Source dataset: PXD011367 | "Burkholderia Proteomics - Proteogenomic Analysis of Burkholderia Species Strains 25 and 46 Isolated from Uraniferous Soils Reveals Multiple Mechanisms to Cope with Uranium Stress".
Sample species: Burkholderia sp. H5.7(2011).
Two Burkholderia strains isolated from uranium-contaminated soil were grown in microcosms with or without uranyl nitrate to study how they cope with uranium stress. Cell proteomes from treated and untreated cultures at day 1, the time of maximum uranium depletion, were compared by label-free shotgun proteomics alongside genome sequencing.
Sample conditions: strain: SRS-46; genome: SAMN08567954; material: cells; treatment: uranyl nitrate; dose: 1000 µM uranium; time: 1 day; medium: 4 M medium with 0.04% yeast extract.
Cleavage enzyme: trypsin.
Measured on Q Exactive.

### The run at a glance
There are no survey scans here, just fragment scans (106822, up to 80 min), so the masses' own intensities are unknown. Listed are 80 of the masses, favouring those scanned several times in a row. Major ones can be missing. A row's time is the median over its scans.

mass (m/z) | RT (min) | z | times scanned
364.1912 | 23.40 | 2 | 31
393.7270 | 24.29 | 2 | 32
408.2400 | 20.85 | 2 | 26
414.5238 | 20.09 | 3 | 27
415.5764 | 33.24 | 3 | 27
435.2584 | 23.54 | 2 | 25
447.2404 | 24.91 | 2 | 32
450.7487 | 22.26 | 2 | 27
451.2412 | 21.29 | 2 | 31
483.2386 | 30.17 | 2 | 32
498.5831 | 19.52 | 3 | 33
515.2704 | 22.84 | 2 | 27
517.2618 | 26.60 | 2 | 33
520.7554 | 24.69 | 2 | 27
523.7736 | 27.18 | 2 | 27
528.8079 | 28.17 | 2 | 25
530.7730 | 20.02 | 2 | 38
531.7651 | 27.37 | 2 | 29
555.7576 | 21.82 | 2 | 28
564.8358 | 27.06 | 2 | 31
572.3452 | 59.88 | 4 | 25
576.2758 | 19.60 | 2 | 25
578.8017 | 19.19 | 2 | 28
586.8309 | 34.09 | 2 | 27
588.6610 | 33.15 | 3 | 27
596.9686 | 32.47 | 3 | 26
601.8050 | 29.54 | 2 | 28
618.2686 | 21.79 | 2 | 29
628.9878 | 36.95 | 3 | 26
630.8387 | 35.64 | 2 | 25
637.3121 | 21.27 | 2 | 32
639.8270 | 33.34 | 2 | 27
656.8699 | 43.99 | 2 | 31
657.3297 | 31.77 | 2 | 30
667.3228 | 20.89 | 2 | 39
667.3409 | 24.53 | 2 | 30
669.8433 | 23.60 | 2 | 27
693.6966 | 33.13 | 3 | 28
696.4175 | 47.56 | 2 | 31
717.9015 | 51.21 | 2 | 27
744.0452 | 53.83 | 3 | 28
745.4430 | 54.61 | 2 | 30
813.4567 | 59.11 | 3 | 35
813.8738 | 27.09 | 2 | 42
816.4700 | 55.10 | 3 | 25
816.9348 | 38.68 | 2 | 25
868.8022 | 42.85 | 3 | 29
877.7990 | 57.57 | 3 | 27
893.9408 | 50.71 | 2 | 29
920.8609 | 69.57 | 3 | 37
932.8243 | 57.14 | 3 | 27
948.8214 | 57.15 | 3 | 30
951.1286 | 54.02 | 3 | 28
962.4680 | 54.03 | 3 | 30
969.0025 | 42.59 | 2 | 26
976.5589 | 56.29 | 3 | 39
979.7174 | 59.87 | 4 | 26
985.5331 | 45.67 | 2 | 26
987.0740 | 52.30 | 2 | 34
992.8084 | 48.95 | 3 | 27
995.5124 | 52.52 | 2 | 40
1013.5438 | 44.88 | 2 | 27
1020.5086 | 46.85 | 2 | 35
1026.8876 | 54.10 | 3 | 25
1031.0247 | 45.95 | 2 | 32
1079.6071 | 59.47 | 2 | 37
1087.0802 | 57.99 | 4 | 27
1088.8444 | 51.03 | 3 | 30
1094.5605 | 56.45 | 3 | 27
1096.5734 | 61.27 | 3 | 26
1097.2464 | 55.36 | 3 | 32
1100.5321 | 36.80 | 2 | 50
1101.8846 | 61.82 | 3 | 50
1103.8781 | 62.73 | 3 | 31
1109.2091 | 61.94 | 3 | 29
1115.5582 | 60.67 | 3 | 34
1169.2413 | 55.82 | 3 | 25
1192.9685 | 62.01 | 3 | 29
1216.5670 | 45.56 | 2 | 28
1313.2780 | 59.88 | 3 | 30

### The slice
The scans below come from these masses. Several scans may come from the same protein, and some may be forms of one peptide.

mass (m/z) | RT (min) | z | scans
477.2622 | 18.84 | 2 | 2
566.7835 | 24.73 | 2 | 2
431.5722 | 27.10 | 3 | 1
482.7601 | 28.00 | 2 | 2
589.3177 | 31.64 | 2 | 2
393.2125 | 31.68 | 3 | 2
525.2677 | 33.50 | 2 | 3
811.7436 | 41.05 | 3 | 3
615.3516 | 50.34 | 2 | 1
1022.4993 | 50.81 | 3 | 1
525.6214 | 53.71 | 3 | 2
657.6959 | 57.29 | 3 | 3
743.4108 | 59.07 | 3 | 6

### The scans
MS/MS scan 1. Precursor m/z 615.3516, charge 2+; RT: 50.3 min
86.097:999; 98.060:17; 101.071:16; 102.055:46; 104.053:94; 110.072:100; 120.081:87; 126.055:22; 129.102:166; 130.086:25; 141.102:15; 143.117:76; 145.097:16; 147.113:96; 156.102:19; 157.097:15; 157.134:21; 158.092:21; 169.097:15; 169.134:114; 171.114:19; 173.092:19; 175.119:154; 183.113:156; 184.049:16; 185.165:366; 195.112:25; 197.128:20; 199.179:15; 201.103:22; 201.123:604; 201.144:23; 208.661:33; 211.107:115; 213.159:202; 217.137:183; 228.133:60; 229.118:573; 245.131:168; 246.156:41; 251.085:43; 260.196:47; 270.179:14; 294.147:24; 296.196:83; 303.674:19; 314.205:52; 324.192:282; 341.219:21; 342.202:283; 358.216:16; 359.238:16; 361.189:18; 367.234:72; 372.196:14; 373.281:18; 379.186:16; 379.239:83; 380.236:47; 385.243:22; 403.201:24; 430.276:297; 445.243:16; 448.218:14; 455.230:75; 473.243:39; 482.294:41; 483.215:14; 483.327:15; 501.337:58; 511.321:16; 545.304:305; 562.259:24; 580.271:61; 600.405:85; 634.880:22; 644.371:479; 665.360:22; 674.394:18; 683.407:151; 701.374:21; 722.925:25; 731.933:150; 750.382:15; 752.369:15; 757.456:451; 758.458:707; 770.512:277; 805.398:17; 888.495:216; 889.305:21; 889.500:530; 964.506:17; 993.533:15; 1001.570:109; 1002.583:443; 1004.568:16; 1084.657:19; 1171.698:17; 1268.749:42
Peak assignments: 175.119 = y1 +R | 246.156 = y2 +A | 359.238 = y3 +L | 430.276 = y4 +A | 545.304 = y5 +D | 644.371 = y6 +V | 757.456 = y7 +L | 888.495 = y8 +M | 229.118 = b2 +EV | 342.202 = b3 +L | 473.243 = b4 +M | 158.092 = y1-NH3 | 211.107 = b2-H2O | 324.192 = b3-H2O | 455.230 = b4-H2O | 102.055 = a1 | 201.123 = a2 | 314.205 = a3 | 185.165 = int(VL-CO) | 213.159 = int(VL) | 217.137 = int(LM-CO) | 245.131 = int(LM) | 358.216 = int(LML) | 86.097 = imm. L/I | 104.053 = imm. M
Peptide: EVLMLVDALAR (0.99)

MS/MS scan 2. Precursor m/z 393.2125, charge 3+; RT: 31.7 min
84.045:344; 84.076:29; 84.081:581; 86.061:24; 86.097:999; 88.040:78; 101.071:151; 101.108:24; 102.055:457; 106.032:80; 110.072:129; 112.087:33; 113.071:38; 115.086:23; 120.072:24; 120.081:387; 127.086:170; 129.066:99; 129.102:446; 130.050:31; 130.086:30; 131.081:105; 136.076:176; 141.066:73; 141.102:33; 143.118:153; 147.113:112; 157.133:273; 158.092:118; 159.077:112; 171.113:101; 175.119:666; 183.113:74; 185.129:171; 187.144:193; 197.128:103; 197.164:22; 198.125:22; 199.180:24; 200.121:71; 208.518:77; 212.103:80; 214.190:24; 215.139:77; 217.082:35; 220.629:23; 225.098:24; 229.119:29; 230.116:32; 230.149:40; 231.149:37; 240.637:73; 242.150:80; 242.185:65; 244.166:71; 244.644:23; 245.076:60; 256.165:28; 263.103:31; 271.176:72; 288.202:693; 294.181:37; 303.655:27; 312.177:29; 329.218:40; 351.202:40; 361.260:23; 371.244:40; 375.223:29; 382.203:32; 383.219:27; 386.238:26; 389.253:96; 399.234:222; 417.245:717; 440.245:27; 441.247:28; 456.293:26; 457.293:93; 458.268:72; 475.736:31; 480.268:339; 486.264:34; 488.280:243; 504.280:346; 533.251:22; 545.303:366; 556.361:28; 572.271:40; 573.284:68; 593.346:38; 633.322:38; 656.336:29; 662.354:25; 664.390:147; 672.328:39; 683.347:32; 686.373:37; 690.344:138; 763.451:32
Peak assignments: 175.119 = y1 +R | 288.202 = y2 +I | 417.245 = y3 +E | 488.280 = y4 +A | 244.644 = y4++ | 545.303 = y5 +G | 242.185 = b2 +KL | 389.253 = b3 +F | 504.280 = b4 +D | 633.322 = b5 +E | 690.344 = b6 +G | 158.092 = y1-NH3 | 271.176 = y2-NH3 | 399.234 = y3-H2O | 200.121 = y3-H2O++ | 656.336 = y6-H2O | 371.244 = b3-H2O | 486.264 = b4-H2O | 672.328 = b6-H2O | 101.108 = a1 | 214.190 = a2 | 361.260 = a3 | 101.071 = int(GA-CO) | 129.066 = int(GA) | 217.082 = int(DE-CO) | 245.076 = int(DE) | 263.103 = int(FD) | 84.045 = imm. E-H2O | 84.081 = imm. K-NH3 | 86.097 = imm. L/I | 88.040 = imm. D | 102.055 = imm. E | 112.087 = imm. R-NH3 | 120.081 = imm. F
Peptide: KLFDEGAEIR (0.99)
Likely also present: GTALAVALPAHR (3+), giving 159.077 = b2 | 312.177 = y2 | 480.268 = y4 | 593.346 = y5 | 664.390 = y6 | 763.451 = y7

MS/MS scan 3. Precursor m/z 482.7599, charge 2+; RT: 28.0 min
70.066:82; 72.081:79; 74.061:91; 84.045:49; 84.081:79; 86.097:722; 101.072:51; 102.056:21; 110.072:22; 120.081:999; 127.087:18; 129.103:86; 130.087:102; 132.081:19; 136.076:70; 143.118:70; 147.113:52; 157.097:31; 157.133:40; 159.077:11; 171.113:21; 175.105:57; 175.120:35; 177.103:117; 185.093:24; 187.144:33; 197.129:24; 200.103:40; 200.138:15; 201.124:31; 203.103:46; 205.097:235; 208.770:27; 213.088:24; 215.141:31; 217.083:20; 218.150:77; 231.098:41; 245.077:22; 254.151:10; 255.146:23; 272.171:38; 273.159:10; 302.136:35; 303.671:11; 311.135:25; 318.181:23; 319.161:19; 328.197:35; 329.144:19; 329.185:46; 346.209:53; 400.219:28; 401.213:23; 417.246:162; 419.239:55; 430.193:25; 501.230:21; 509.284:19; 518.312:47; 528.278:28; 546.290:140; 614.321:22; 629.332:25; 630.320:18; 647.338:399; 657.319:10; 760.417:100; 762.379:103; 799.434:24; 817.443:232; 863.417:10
Peak assignments: none
Peptide: unknown

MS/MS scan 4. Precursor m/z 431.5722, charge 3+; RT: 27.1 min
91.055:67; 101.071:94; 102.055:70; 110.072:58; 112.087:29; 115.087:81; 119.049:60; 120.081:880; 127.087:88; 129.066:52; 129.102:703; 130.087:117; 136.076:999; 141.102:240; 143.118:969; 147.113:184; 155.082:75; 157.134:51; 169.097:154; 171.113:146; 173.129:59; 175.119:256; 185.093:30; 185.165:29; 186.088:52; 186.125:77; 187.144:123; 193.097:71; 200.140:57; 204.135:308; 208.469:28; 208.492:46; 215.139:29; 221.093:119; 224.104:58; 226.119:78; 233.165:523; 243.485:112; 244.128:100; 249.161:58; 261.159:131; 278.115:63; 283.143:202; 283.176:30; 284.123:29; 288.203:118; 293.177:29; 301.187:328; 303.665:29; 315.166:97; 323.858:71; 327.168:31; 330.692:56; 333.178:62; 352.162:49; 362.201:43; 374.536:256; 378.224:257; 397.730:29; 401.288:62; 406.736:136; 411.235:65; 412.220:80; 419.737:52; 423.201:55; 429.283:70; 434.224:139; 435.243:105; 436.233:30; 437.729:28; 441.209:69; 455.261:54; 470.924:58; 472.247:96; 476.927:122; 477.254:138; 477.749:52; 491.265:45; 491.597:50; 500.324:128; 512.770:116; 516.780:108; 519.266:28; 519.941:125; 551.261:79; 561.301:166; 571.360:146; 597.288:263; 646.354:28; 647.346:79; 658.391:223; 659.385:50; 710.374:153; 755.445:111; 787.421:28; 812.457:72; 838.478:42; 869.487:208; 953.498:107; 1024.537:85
Peak assignments: 147.113 = y1 +K | 204.135 = y2 +G | 301.187 = y3 +P | 429.283 = y4 +K | 500.324 = y5 +A | 571.360 = y6 +A | 658.391 = y7 +S | 755.445 = y8 +P | 378.224 = y8++ | 812.457 = y9 +G | 406.736 = y9++ | 869.487 = y10 +G | 435.243 = y10++ | 516.780 = y11++ +Y | 261.159 = b2 +LF | 129.102 = y1-H2O | 130.087 = y1-NH3 | 186.125 = y2-H2O | 283.176 = y3-H2O | 397.730 = y9-H2O++ | 233.165 = a2 | 278.115 = int(YGG) | 327.168 = int(PSAA) | 455.261 = int(PSAAK) | 120.081 = imm. F | 136.076 = imm. Y
Peptide: LFYGGPSAAKPGK (0.99)
Likely also present: GIPANKIYTEGK (3+), giving 171.113 = b2 | 333.178 = y3 | 434.224 = y4 | 597.288 = y5 | 710.374 = y6

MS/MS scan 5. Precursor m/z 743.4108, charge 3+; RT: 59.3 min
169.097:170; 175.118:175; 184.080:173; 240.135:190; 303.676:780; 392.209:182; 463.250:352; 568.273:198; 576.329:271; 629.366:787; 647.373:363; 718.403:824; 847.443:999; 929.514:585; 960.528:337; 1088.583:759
Peak assignments: 392.209 = y4 | 463.250 = y5 +A | 576.329 = y6 +L | 647.373 = y7 +A | 718.403 = y8 +A | 847.443 = y9 +E | 960.528 = y10 +L | 1088.583 = y12 +GA | 240.135 = b2-H2O | 568.273 = b5-H2O
Peptide: EKNVDKDVVLGALEAALASASK (0.90)

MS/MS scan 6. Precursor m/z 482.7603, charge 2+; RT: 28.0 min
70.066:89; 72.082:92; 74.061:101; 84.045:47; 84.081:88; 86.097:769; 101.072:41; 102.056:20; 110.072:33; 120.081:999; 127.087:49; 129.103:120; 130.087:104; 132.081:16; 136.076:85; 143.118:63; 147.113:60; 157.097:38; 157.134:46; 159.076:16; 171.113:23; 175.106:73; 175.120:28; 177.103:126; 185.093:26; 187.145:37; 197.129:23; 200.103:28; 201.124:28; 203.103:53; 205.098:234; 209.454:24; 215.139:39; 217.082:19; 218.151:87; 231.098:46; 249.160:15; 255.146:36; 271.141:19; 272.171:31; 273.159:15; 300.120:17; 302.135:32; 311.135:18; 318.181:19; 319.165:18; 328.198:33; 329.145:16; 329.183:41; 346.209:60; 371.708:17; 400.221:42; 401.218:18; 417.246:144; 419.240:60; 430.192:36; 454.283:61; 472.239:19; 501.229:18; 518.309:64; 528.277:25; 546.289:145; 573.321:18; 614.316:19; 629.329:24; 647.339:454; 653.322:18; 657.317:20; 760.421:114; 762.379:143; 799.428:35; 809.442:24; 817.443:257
Peak assignments: none
Peptide: no reliable match

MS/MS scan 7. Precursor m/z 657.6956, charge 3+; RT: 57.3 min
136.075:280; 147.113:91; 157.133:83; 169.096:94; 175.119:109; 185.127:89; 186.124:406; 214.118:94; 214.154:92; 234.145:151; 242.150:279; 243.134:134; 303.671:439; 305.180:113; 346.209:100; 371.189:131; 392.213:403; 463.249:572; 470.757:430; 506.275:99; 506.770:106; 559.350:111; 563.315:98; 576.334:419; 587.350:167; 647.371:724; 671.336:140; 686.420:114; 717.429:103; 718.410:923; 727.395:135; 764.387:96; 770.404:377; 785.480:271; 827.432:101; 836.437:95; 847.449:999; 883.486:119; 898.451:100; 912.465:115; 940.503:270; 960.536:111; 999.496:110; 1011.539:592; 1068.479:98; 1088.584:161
Against scan 5, this peptide measures about 257.15 Da lighter. Recurring here: scan 5's y4, y5, y6, y7, y8, y9, y10 and y12.
Peak assignments: 147.113 = y1 +K | 234.145 = y2 +S | 305.180 = y3 +A | 392.213 = y4 +S | 463.249 = y5 +A | 576.334 = y6 +L | 647.371 = y7 +A | 718.410 = y8 +A | 847.449 = y9 +E | 960.536 = y10 +L | 1088.584 = y12 +GA | 214.118 = b2 +NV | 671.336 = b6 | 770.404 = b7 +V | 883.486 = b8 +L | 940.503 = b9 +G | 470.757 = b9++ | 1011.539 = b10 +A | 506.275 = b10++ | 186.124 = a2 | 157.133 = int(AL-CO) | 185.127 = int(AL) | 242.150 = int(LGA) | 243.134 = int(LE) | 371.189 = int(GALE)
Peptide: NVDKDVVLGALEAALASASK (0.99)

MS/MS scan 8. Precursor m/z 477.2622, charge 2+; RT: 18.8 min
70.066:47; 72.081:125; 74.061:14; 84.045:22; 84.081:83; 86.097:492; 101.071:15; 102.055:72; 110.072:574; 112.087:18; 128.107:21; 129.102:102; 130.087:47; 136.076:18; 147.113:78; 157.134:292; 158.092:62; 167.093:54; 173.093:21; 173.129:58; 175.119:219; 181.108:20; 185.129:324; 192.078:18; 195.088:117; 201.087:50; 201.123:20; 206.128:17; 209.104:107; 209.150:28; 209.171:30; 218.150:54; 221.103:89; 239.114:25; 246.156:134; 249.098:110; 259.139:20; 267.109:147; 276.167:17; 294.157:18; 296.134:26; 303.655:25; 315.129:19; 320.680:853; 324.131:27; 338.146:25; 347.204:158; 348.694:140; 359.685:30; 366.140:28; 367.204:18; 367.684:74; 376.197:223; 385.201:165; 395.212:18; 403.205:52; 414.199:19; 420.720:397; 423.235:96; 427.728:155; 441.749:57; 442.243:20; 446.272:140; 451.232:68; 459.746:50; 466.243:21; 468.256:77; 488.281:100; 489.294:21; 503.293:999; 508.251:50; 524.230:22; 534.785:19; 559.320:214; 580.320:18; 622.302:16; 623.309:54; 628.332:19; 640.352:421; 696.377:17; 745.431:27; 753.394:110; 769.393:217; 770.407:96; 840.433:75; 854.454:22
Peak assignments: 175.119 = y1 +R | 276.167 = y2 +T | 347.204 = y3 +A | 446.272 = y4 +V | 503.293 = y5 +G | 640.352 = y6 +H | 320.680 = y6++ | 769.393 = y7 +E | 385.201 = y7++ | 840.433 = y8 +A | 420.720 = y8++ | 185.129 = b2 +LA | 451.232 = b4 +EH | 508.251 = b5 +G | 158.092 = y1-NH3 | 259.139 = y2-NH3 | 376.197 = y7-H2O++ | 157.134 = a2 | 423.235 = a4 | 468.256 = precursor-H2O++ | 167.093 = int(HG-CO) | 173.093 = int(AT) | 195.088 = int(HG) | 201.087 = int(AE) | 239.114 = int(EH-CO) | 249.098 = int(EH-H2O) | 267.109 = int(EH) | 294.157 = int(HGV) | 324.131 = int(EHG) | 338.146 = int(AEH) | 72.081 = imm. V | 74.061 = imm. T | 84.045 = imm. E-H2O | 86.097 = imm. L/I | 102.055 = imm. E | 110.072 = imm. H | 112.087 = imm. R-NH3
Peptide: LAEHGVATR (0.99)

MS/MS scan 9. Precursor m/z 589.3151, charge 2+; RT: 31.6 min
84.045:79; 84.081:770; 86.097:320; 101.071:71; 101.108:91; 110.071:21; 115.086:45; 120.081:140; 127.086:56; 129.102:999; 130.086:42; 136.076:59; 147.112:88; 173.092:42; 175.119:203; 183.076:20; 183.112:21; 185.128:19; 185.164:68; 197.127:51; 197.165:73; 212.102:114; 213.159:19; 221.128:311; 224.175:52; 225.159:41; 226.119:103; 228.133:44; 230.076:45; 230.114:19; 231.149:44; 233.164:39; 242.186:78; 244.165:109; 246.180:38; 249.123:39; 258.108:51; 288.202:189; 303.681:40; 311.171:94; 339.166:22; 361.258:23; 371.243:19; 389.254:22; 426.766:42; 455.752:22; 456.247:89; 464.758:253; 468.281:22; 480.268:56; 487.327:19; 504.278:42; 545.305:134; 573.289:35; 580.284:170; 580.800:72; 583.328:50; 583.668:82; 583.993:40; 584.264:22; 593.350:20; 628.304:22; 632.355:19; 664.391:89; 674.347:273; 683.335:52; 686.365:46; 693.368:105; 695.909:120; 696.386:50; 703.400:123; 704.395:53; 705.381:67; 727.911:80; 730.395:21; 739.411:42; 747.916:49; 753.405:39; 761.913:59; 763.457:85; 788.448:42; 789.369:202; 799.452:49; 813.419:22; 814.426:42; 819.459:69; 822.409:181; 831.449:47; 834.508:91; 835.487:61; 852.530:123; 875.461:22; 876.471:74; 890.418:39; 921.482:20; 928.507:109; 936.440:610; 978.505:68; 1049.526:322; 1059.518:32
The same neutral mass as scan 2, in a different charge state and at about the same time. Shared peaks include scan 2's b2, b3, b4, y1, y2 and y5.
Peak assignments: 175.119 = y1 +R | 288.202 = y2 +I | 545.305 = y5 +GAE | 674.347 = y6 +E | 789.369 = y7 +D | 936.440 = y8 +F | 1049.526 = y9 +L | 242.186 = b2 +KL | 389.254 = b3 +F | 504.278 = b4 +D | 890.418 = b8 | 224.175 = b2-H2O | 225.159 = b2-NH3 | 371.243 = b3-H2O | 101.108 = a1 | 361.258 = a3 | 580.800 = precursor-NH3++ | 258.108 = int(EGA) | 84.045 = imm. E-H2O | 84.081 = imm. K-NH3 | 86.097 = imm. L/I | 120.081 = imm. F
Peptide: KLFDEGAEIR (0.99)
Likely also present: GTALAVALPAHR (2+), giving 230.114 = b3 | 480.268 = y4 | 593.350 = y5 | 664.391 = y6 | 763.457 = y7

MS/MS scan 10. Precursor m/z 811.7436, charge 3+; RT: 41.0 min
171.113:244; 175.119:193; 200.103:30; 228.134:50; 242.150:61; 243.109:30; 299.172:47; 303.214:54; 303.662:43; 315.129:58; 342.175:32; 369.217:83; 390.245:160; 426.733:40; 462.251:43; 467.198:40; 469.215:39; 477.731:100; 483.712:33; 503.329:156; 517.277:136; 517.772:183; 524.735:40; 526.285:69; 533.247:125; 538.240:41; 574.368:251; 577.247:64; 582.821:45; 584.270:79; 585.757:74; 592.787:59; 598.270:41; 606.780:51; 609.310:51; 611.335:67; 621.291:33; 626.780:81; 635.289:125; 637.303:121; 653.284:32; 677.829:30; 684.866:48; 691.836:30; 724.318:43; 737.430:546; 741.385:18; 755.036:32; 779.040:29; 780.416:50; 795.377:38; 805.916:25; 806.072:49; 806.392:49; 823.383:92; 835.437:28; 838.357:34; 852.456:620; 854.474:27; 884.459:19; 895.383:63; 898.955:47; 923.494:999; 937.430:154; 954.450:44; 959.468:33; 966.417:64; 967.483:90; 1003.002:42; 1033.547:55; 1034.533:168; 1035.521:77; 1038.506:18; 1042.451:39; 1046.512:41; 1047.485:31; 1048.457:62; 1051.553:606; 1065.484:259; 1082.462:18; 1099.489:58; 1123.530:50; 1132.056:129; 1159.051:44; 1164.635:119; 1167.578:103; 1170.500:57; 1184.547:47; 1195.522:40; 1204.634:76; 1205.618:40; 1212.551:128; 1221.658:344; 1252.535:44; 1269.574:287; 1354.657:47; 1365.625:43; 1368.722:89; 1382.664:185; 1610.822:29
Peak assignments: none
Peptide: unidentified

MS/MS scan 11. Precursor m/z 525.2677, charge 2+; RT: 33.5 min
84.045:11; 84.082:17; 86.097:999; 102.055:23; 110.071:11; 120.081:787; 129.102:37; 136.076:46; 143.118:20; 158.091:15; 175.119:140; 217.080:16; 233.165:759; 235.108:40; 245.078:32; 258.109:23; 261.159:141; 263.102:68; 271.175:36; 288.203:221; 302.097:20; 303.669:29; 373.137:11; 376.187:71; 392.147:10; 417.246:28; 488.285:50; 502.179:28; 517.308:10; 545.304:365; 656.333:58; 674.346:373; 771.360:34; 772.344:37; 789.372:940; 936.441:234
Relative to scan 9, the neutral mass is about 128.09 Da lighter. Shared peaks include scan 9's y1, y2, y5, y6, y7 and y8. Moved by the same mass: that scan's b3 to 261.159 (b2 here), b4 to 376.187 (b3 here).
Peak assignments: 175.119 = y1 +R | 288.203 = y2 +I | 417.246 = y3 +E | 488.285 = y4 +A | 545.304 = y5 +G | 674.346 = y6 +E | 789.372 = y7 +D | 936.441 = y8 +F | 261.159 = b2 +LF | 376.187 = b3 +D | 158.091 = y1-NH3 | 271.175 = y2-NH3 | 656.333 = y6-H2O | 771.360 = y7-H2O | 772.344 = y7-NH3 | 233.165 = a2 | 217.080 = int(DE-CO) | 235.108 = int(FD-CO) | 245.078 = int(DE) | 258.109 = int(EGA) | 263.102 = int(FD) | 302.097 = int(DEG) | 373.137 = int(DEGA) | 392.147 = int(FDE) | 84.045 = imm. E-H2O | 86.097 = imm. L/I | 102.055 = imm. E | 120.081 = imm. F
Peptide: LFDEGAEIR (0.99)

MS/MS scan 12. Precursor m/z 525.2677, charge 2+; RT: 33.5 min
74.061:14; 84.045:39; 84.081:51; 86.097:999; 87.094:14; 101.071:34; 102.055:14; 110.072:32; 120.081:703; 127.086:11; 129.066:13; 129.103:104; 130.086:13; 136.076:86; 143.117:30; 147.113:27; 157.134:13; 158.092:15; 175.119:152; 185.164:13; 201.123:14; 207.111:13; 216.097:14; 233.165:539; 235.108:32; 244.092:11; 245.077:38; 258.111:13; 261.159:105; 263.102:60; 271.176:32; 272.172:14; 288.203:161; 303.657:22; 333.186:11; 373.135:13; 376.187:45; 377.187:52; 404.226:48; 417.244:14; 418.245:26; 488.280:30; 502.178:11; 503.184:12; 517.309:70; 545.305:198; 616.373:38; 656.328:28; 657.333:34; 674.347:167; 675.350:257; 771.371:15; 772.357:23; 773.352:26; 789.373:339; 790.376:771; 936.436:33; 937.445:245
Same precursor as scan 11 and at about the same time. Recurring here: that scan's y1, y2, y3, y4, y5, y6, y7 and y8.
Peak assignments: 175.119 = y1 +R | 288.203 = y2 +I | 417.244 = y3 +E | 488.280 = y4 +A | 545.305 = y5 +G | 674.347 = y6 +E | 789.373 = y7 +D | 936.436 = y8 +F | 261.159 = b2 +LF | 376.187 = b3 +D | 158.092 = y1-NH3 | 271.176 = y2-NH3 | 656.328 = y6-H2O | 771.371 = y7-H2O | 233.165 = a2 | 101.071 = int(GA-CO) | 129.066 = int(GA) | 235.108 = int(FD-CO) | 245.077 = int(DE) | 258.111 = int(EGA) | 263.102 = int(FD) | 373.135 = int(DEGA) | 84.045 = imm. E-H2O | 86.097 = imm. L/I | 102.055 = imm. E | 120.081 = imm. F
Peptide: LFDEGAEIR (0.99)

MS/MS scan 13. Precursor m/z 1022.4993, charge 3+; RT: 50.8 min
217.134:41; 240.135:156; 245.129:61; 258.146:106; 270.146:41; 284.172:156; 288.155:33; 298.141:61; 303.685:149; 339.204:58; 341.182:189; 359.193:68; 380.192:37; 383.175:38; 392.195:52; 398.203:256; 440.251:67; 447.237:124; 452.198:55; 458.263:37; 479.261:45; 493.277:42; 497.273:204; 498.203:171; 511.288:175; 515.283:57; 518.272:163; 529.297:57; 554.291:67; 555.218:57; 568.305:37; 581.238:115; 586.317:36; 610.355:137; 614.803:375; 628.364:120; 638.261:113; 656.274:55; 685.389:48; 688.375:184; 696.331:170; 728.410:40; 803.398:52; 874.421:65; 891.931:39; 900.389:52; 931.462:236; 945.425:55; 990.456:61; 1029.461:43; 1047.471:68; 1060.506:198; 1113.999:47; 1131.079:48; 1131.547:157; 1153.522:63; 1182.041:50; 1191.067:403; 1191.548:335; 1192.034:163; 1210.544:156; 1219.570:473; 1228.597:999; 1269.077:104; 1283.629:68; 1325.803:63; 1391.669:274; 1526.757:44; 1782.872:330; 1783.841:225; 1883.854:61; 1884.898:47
Peak assignments: 284.172 = y2 +HK | 447.237 = y3 +Y | 518.272 = y4 +A | 688.375 = y6 +AV | 803.398 = y7 +D | 931.462 = y9 +GA | 1060.506 = y10 +E | 1131.547 = y11 +A | 1228.597 = y12 +P | 614.803 = y12++ | 1391.669 = y13 +Y | 696.331 = y13++ | 1782.872 = y16 +PFF | 891.931 = y16++ | 1113.999 = y20++ | 1191.067 = y22++ +PG | 1219.570 = y23++ +G | 1269.077 = y24++ +V | 258.146 = b3 +GIS | 458.263 = b5 +VT | 529.297 = b6 +A | 628.364 = b7 +V | 685.389 = b8 +G | 1283.629 = b14 | 1182.041 = y22-H2O++ | 1210.544 = y23-H2O++ | 240.135 = b3-H2O | 339.204 = b4-H2O | 440.251 = b5-H2O | 511.288 = b6-H2O | 610.355 = b7-H2O | 217.134 = int(PF-CO) | 245.129 = int(PF) | 270.146 = int(SVT-H2O) | 288.155 = int(SVT) | 298.141 = int(PAE) | 359.193 = int(SVTA) | 383.175 = int(PGPM) | 392.195 = int(PFF) | 498.203 = int(PGPMD)
Peptide: GISVTAVGPGPMDTPFFYPAEGADAVAYHK (0.99)

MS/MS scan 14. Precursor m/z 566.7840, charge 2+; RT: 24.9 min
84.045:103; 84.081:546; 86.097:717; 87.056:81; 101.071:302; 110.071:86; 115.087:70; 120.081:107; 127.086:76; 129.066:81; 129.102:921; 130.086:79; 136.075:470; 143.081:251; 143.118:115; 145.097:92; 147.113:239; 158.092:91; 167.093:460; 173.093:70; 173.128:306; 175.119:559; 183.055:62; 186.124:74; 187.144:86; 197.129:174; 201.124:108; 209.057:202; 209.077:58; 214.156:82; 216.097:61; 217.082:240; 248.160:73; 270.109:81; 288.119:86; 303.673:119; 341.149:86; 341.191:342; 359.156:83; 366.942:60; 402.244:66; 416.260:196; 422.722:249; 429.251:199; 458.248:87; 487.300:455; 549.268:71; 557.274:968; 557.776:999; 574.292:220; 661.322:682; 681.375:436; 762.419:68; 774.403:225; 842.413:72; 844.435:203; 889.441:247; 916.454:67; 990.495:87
Peak assignments: 175.119 = y1 +R | 402.244 = y3 +VQ | 574.292 = y5 +GD | 661.322 = y6 +S | 774.403 = y7 +I | 889.441 = y8 +D | 990.495 = y9 +T | 143.081 = b2 +AA | 359.156 = b4 +TD | 158.092 = y1-NH3 | 557.274 = y5-NH3 | 341.149 = b4-H2O | 115.087 = a2 | 557.776 = precursor-H2O++ | 270.109 = int(ATD-H2O) | 288.119 = int(ATD) | 84.045 = imm. Q-NH3 | 86.097 = imm. L/I | 101.071 = imm. Q
Peptide: AATDISGDVQR (0.99)

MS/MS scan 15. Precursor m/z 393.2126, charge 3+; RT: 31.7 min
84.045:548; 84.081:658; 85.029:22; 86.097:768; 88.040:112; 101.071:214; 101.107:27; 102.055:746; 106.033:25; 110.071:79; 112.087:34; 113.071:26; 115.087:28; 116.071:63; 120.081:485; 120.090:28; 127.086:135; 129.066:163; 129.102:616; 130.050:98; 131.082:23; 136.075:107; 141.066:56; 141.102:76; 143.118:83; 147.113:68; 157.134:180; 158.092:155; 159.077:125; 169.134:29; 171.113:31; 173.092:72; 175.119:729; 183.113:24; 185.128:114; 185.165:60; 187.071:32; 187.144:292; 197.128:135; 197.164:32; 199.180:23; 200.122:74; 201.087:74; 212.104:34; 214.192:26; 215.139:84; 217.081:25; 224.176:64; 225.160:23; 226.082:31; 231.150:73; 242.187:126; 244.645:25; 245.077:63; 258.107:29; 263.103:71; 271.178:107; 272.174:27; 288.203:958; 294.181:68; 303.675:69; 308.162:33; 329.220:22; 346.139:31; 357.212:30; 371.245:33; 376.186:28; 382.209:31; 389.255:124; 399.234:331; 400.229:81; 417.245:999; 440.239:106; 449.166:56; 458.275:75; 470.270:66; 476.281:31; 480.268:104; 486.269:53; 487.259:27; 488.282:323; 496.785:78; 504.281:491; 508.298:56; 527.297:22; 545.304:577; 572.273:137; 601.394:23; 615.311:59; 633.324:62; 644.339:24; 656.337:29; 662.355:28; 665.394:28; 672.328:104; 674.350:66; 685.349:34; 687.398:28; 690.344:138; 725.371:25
Same precursor as scan 2 and at about the same time. Recurring here: scan 2's b5, b6, y1, y2, y3, y4, y4++ and y5.
Peak assignments: 175.119 = y1 +R | 288.203 = y2 +I | 417.245 = y3 +E | 488.282 = y4 +A | 244.645 = y4++ | 545.304 = y5 +G | 674.350 = y6 +E | 242.187 = b2 +KL | 389.255 = b3 +F | 504.281 = b4 +D | 633.324 = b5 +E | 690.344 = b6 +G | 158.092 = y1-NH3 | 271.178 = y2-NH3 | 399.234 = y3-H2O | 200.122 = y3-H2O++ | 470.270 = y4-H2O | 527.297 = y5-H2O | 656.337 = y6-H2O | 224.176 = b2-H2O | 225.160 = b2-NH3 | 371.245 = b3-H2O | 486.269 = b4-H2O | 487.259 = b4-NH3 | 615.311 = b5-H2O | 308.162 = b5-H2O++ | 672.328 = b6-H2O | 101.107 = a1 | 214.192 = a2 | 662.355 = a6 | 101.071 = int(GA-CO) | 129.066 = int(GA) | 159.077 = int(EG-CO) | 173.092 = int(AE-CO) | 187.071 = int(EG) | 201.087 = int(AE) | 217.081 = int(DE-CO) | 245.077 = int(DE) | 258.107 = int(EGA) | 263.103 = int(FD) | 376.186 = int(LFD) | 449.166 = int(FDEG) | 84.045 = imm. E-H2O | 84.081 = imm. K-NH3 | 86.097 = imm. L/I | 88.040 = imm. D | 102.055 = imm. E | 112.087 = imm. R-NH3 | 120.081 = imm. F
Peptide: KLFDEGAEIR (0.99)

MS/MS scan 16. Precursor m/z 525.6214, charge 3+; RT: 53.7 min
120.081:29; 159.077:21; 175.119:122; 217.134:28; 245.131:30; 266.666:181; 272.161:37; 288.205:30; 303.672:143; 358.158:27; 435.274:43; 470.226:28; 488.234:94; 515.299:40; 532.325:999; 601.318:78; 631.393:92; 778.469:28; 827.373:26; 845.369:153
Peak assignments: 175.119 = y1 +R | 288.205 = y2 +I | 435.274 = y3 +F | 532.325 = y4 +P | 266.666 = y4++ | 631.393 = y5 +V | 159.077 = b2 +TG | 272.161 = b3 +L | 488.234 = b5 +TD | 601.318 = b6 +I | 515.299 = y4-NH3 | 470.226 = b5-H2O | 827.373 = b8-H2O | 217.134 = int(PF-CO) | 245.131 = int(PF) | 358.158 = int(DIE) | 120.081 = imm. F
Peptide: TGLTDIEDVVPFIR (0.99)

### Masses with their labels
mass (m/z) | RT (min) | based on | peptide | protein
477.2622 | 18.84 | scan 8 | LAEHGVATR | a variant or close relative of nusA
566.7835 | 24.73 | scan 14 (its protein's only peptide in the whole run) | AATDISGDVQR | DUF2384 domain-containing protein (A0AAW3N891) (rests on one peptide)
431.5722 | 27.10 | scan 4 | LFYGGPSAAKPGK | Lipoprotein (A0A0J5WTR5)
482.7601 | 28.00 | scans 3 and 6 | not assigned | -
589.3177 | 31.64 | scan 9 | KLFDEGAEIR | nusA
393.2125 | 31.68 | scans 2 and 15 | KLFDEGAEIR | nusA
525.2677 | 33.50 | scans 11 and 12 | LFDEGAEIR | nusA
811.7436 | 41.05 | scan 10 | not assigned | -
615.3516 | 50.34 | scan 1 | EVLMLVDALAR | nusA
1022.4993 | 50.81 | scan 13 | GISVTAVGPGPMDTPFFYPAEGADAVAYHK | Short-chain dehydrogenase (A0A119MRG8)
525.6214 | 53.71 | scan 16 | TGLTDIEDVVPFIR | Short-chain dehydrogenase (A0A119MRG8)
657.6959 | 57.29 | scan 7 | NVDKDVVLGALEAALASASK | nusA
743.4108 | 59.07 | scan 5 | EKNVDKDVVLGALEAALASASK | nusA

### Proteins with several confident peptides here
- Scans 1, 2, 5, 7, 8, 9, 11, 12 and 15: 6 peptides of Transcription termination/antitermination protein NusA (nusA, A0A2S8IBX2, Burkholderia cepacia) or of its close relatives.
- Scans 13 and 16: 2 peptides of Short-chain dehydrogenase (WL73_07285, A0A119MRG8, Burkholderia ubonensis). These scans cover residues 181-210 and 221-234 of its 257 residues.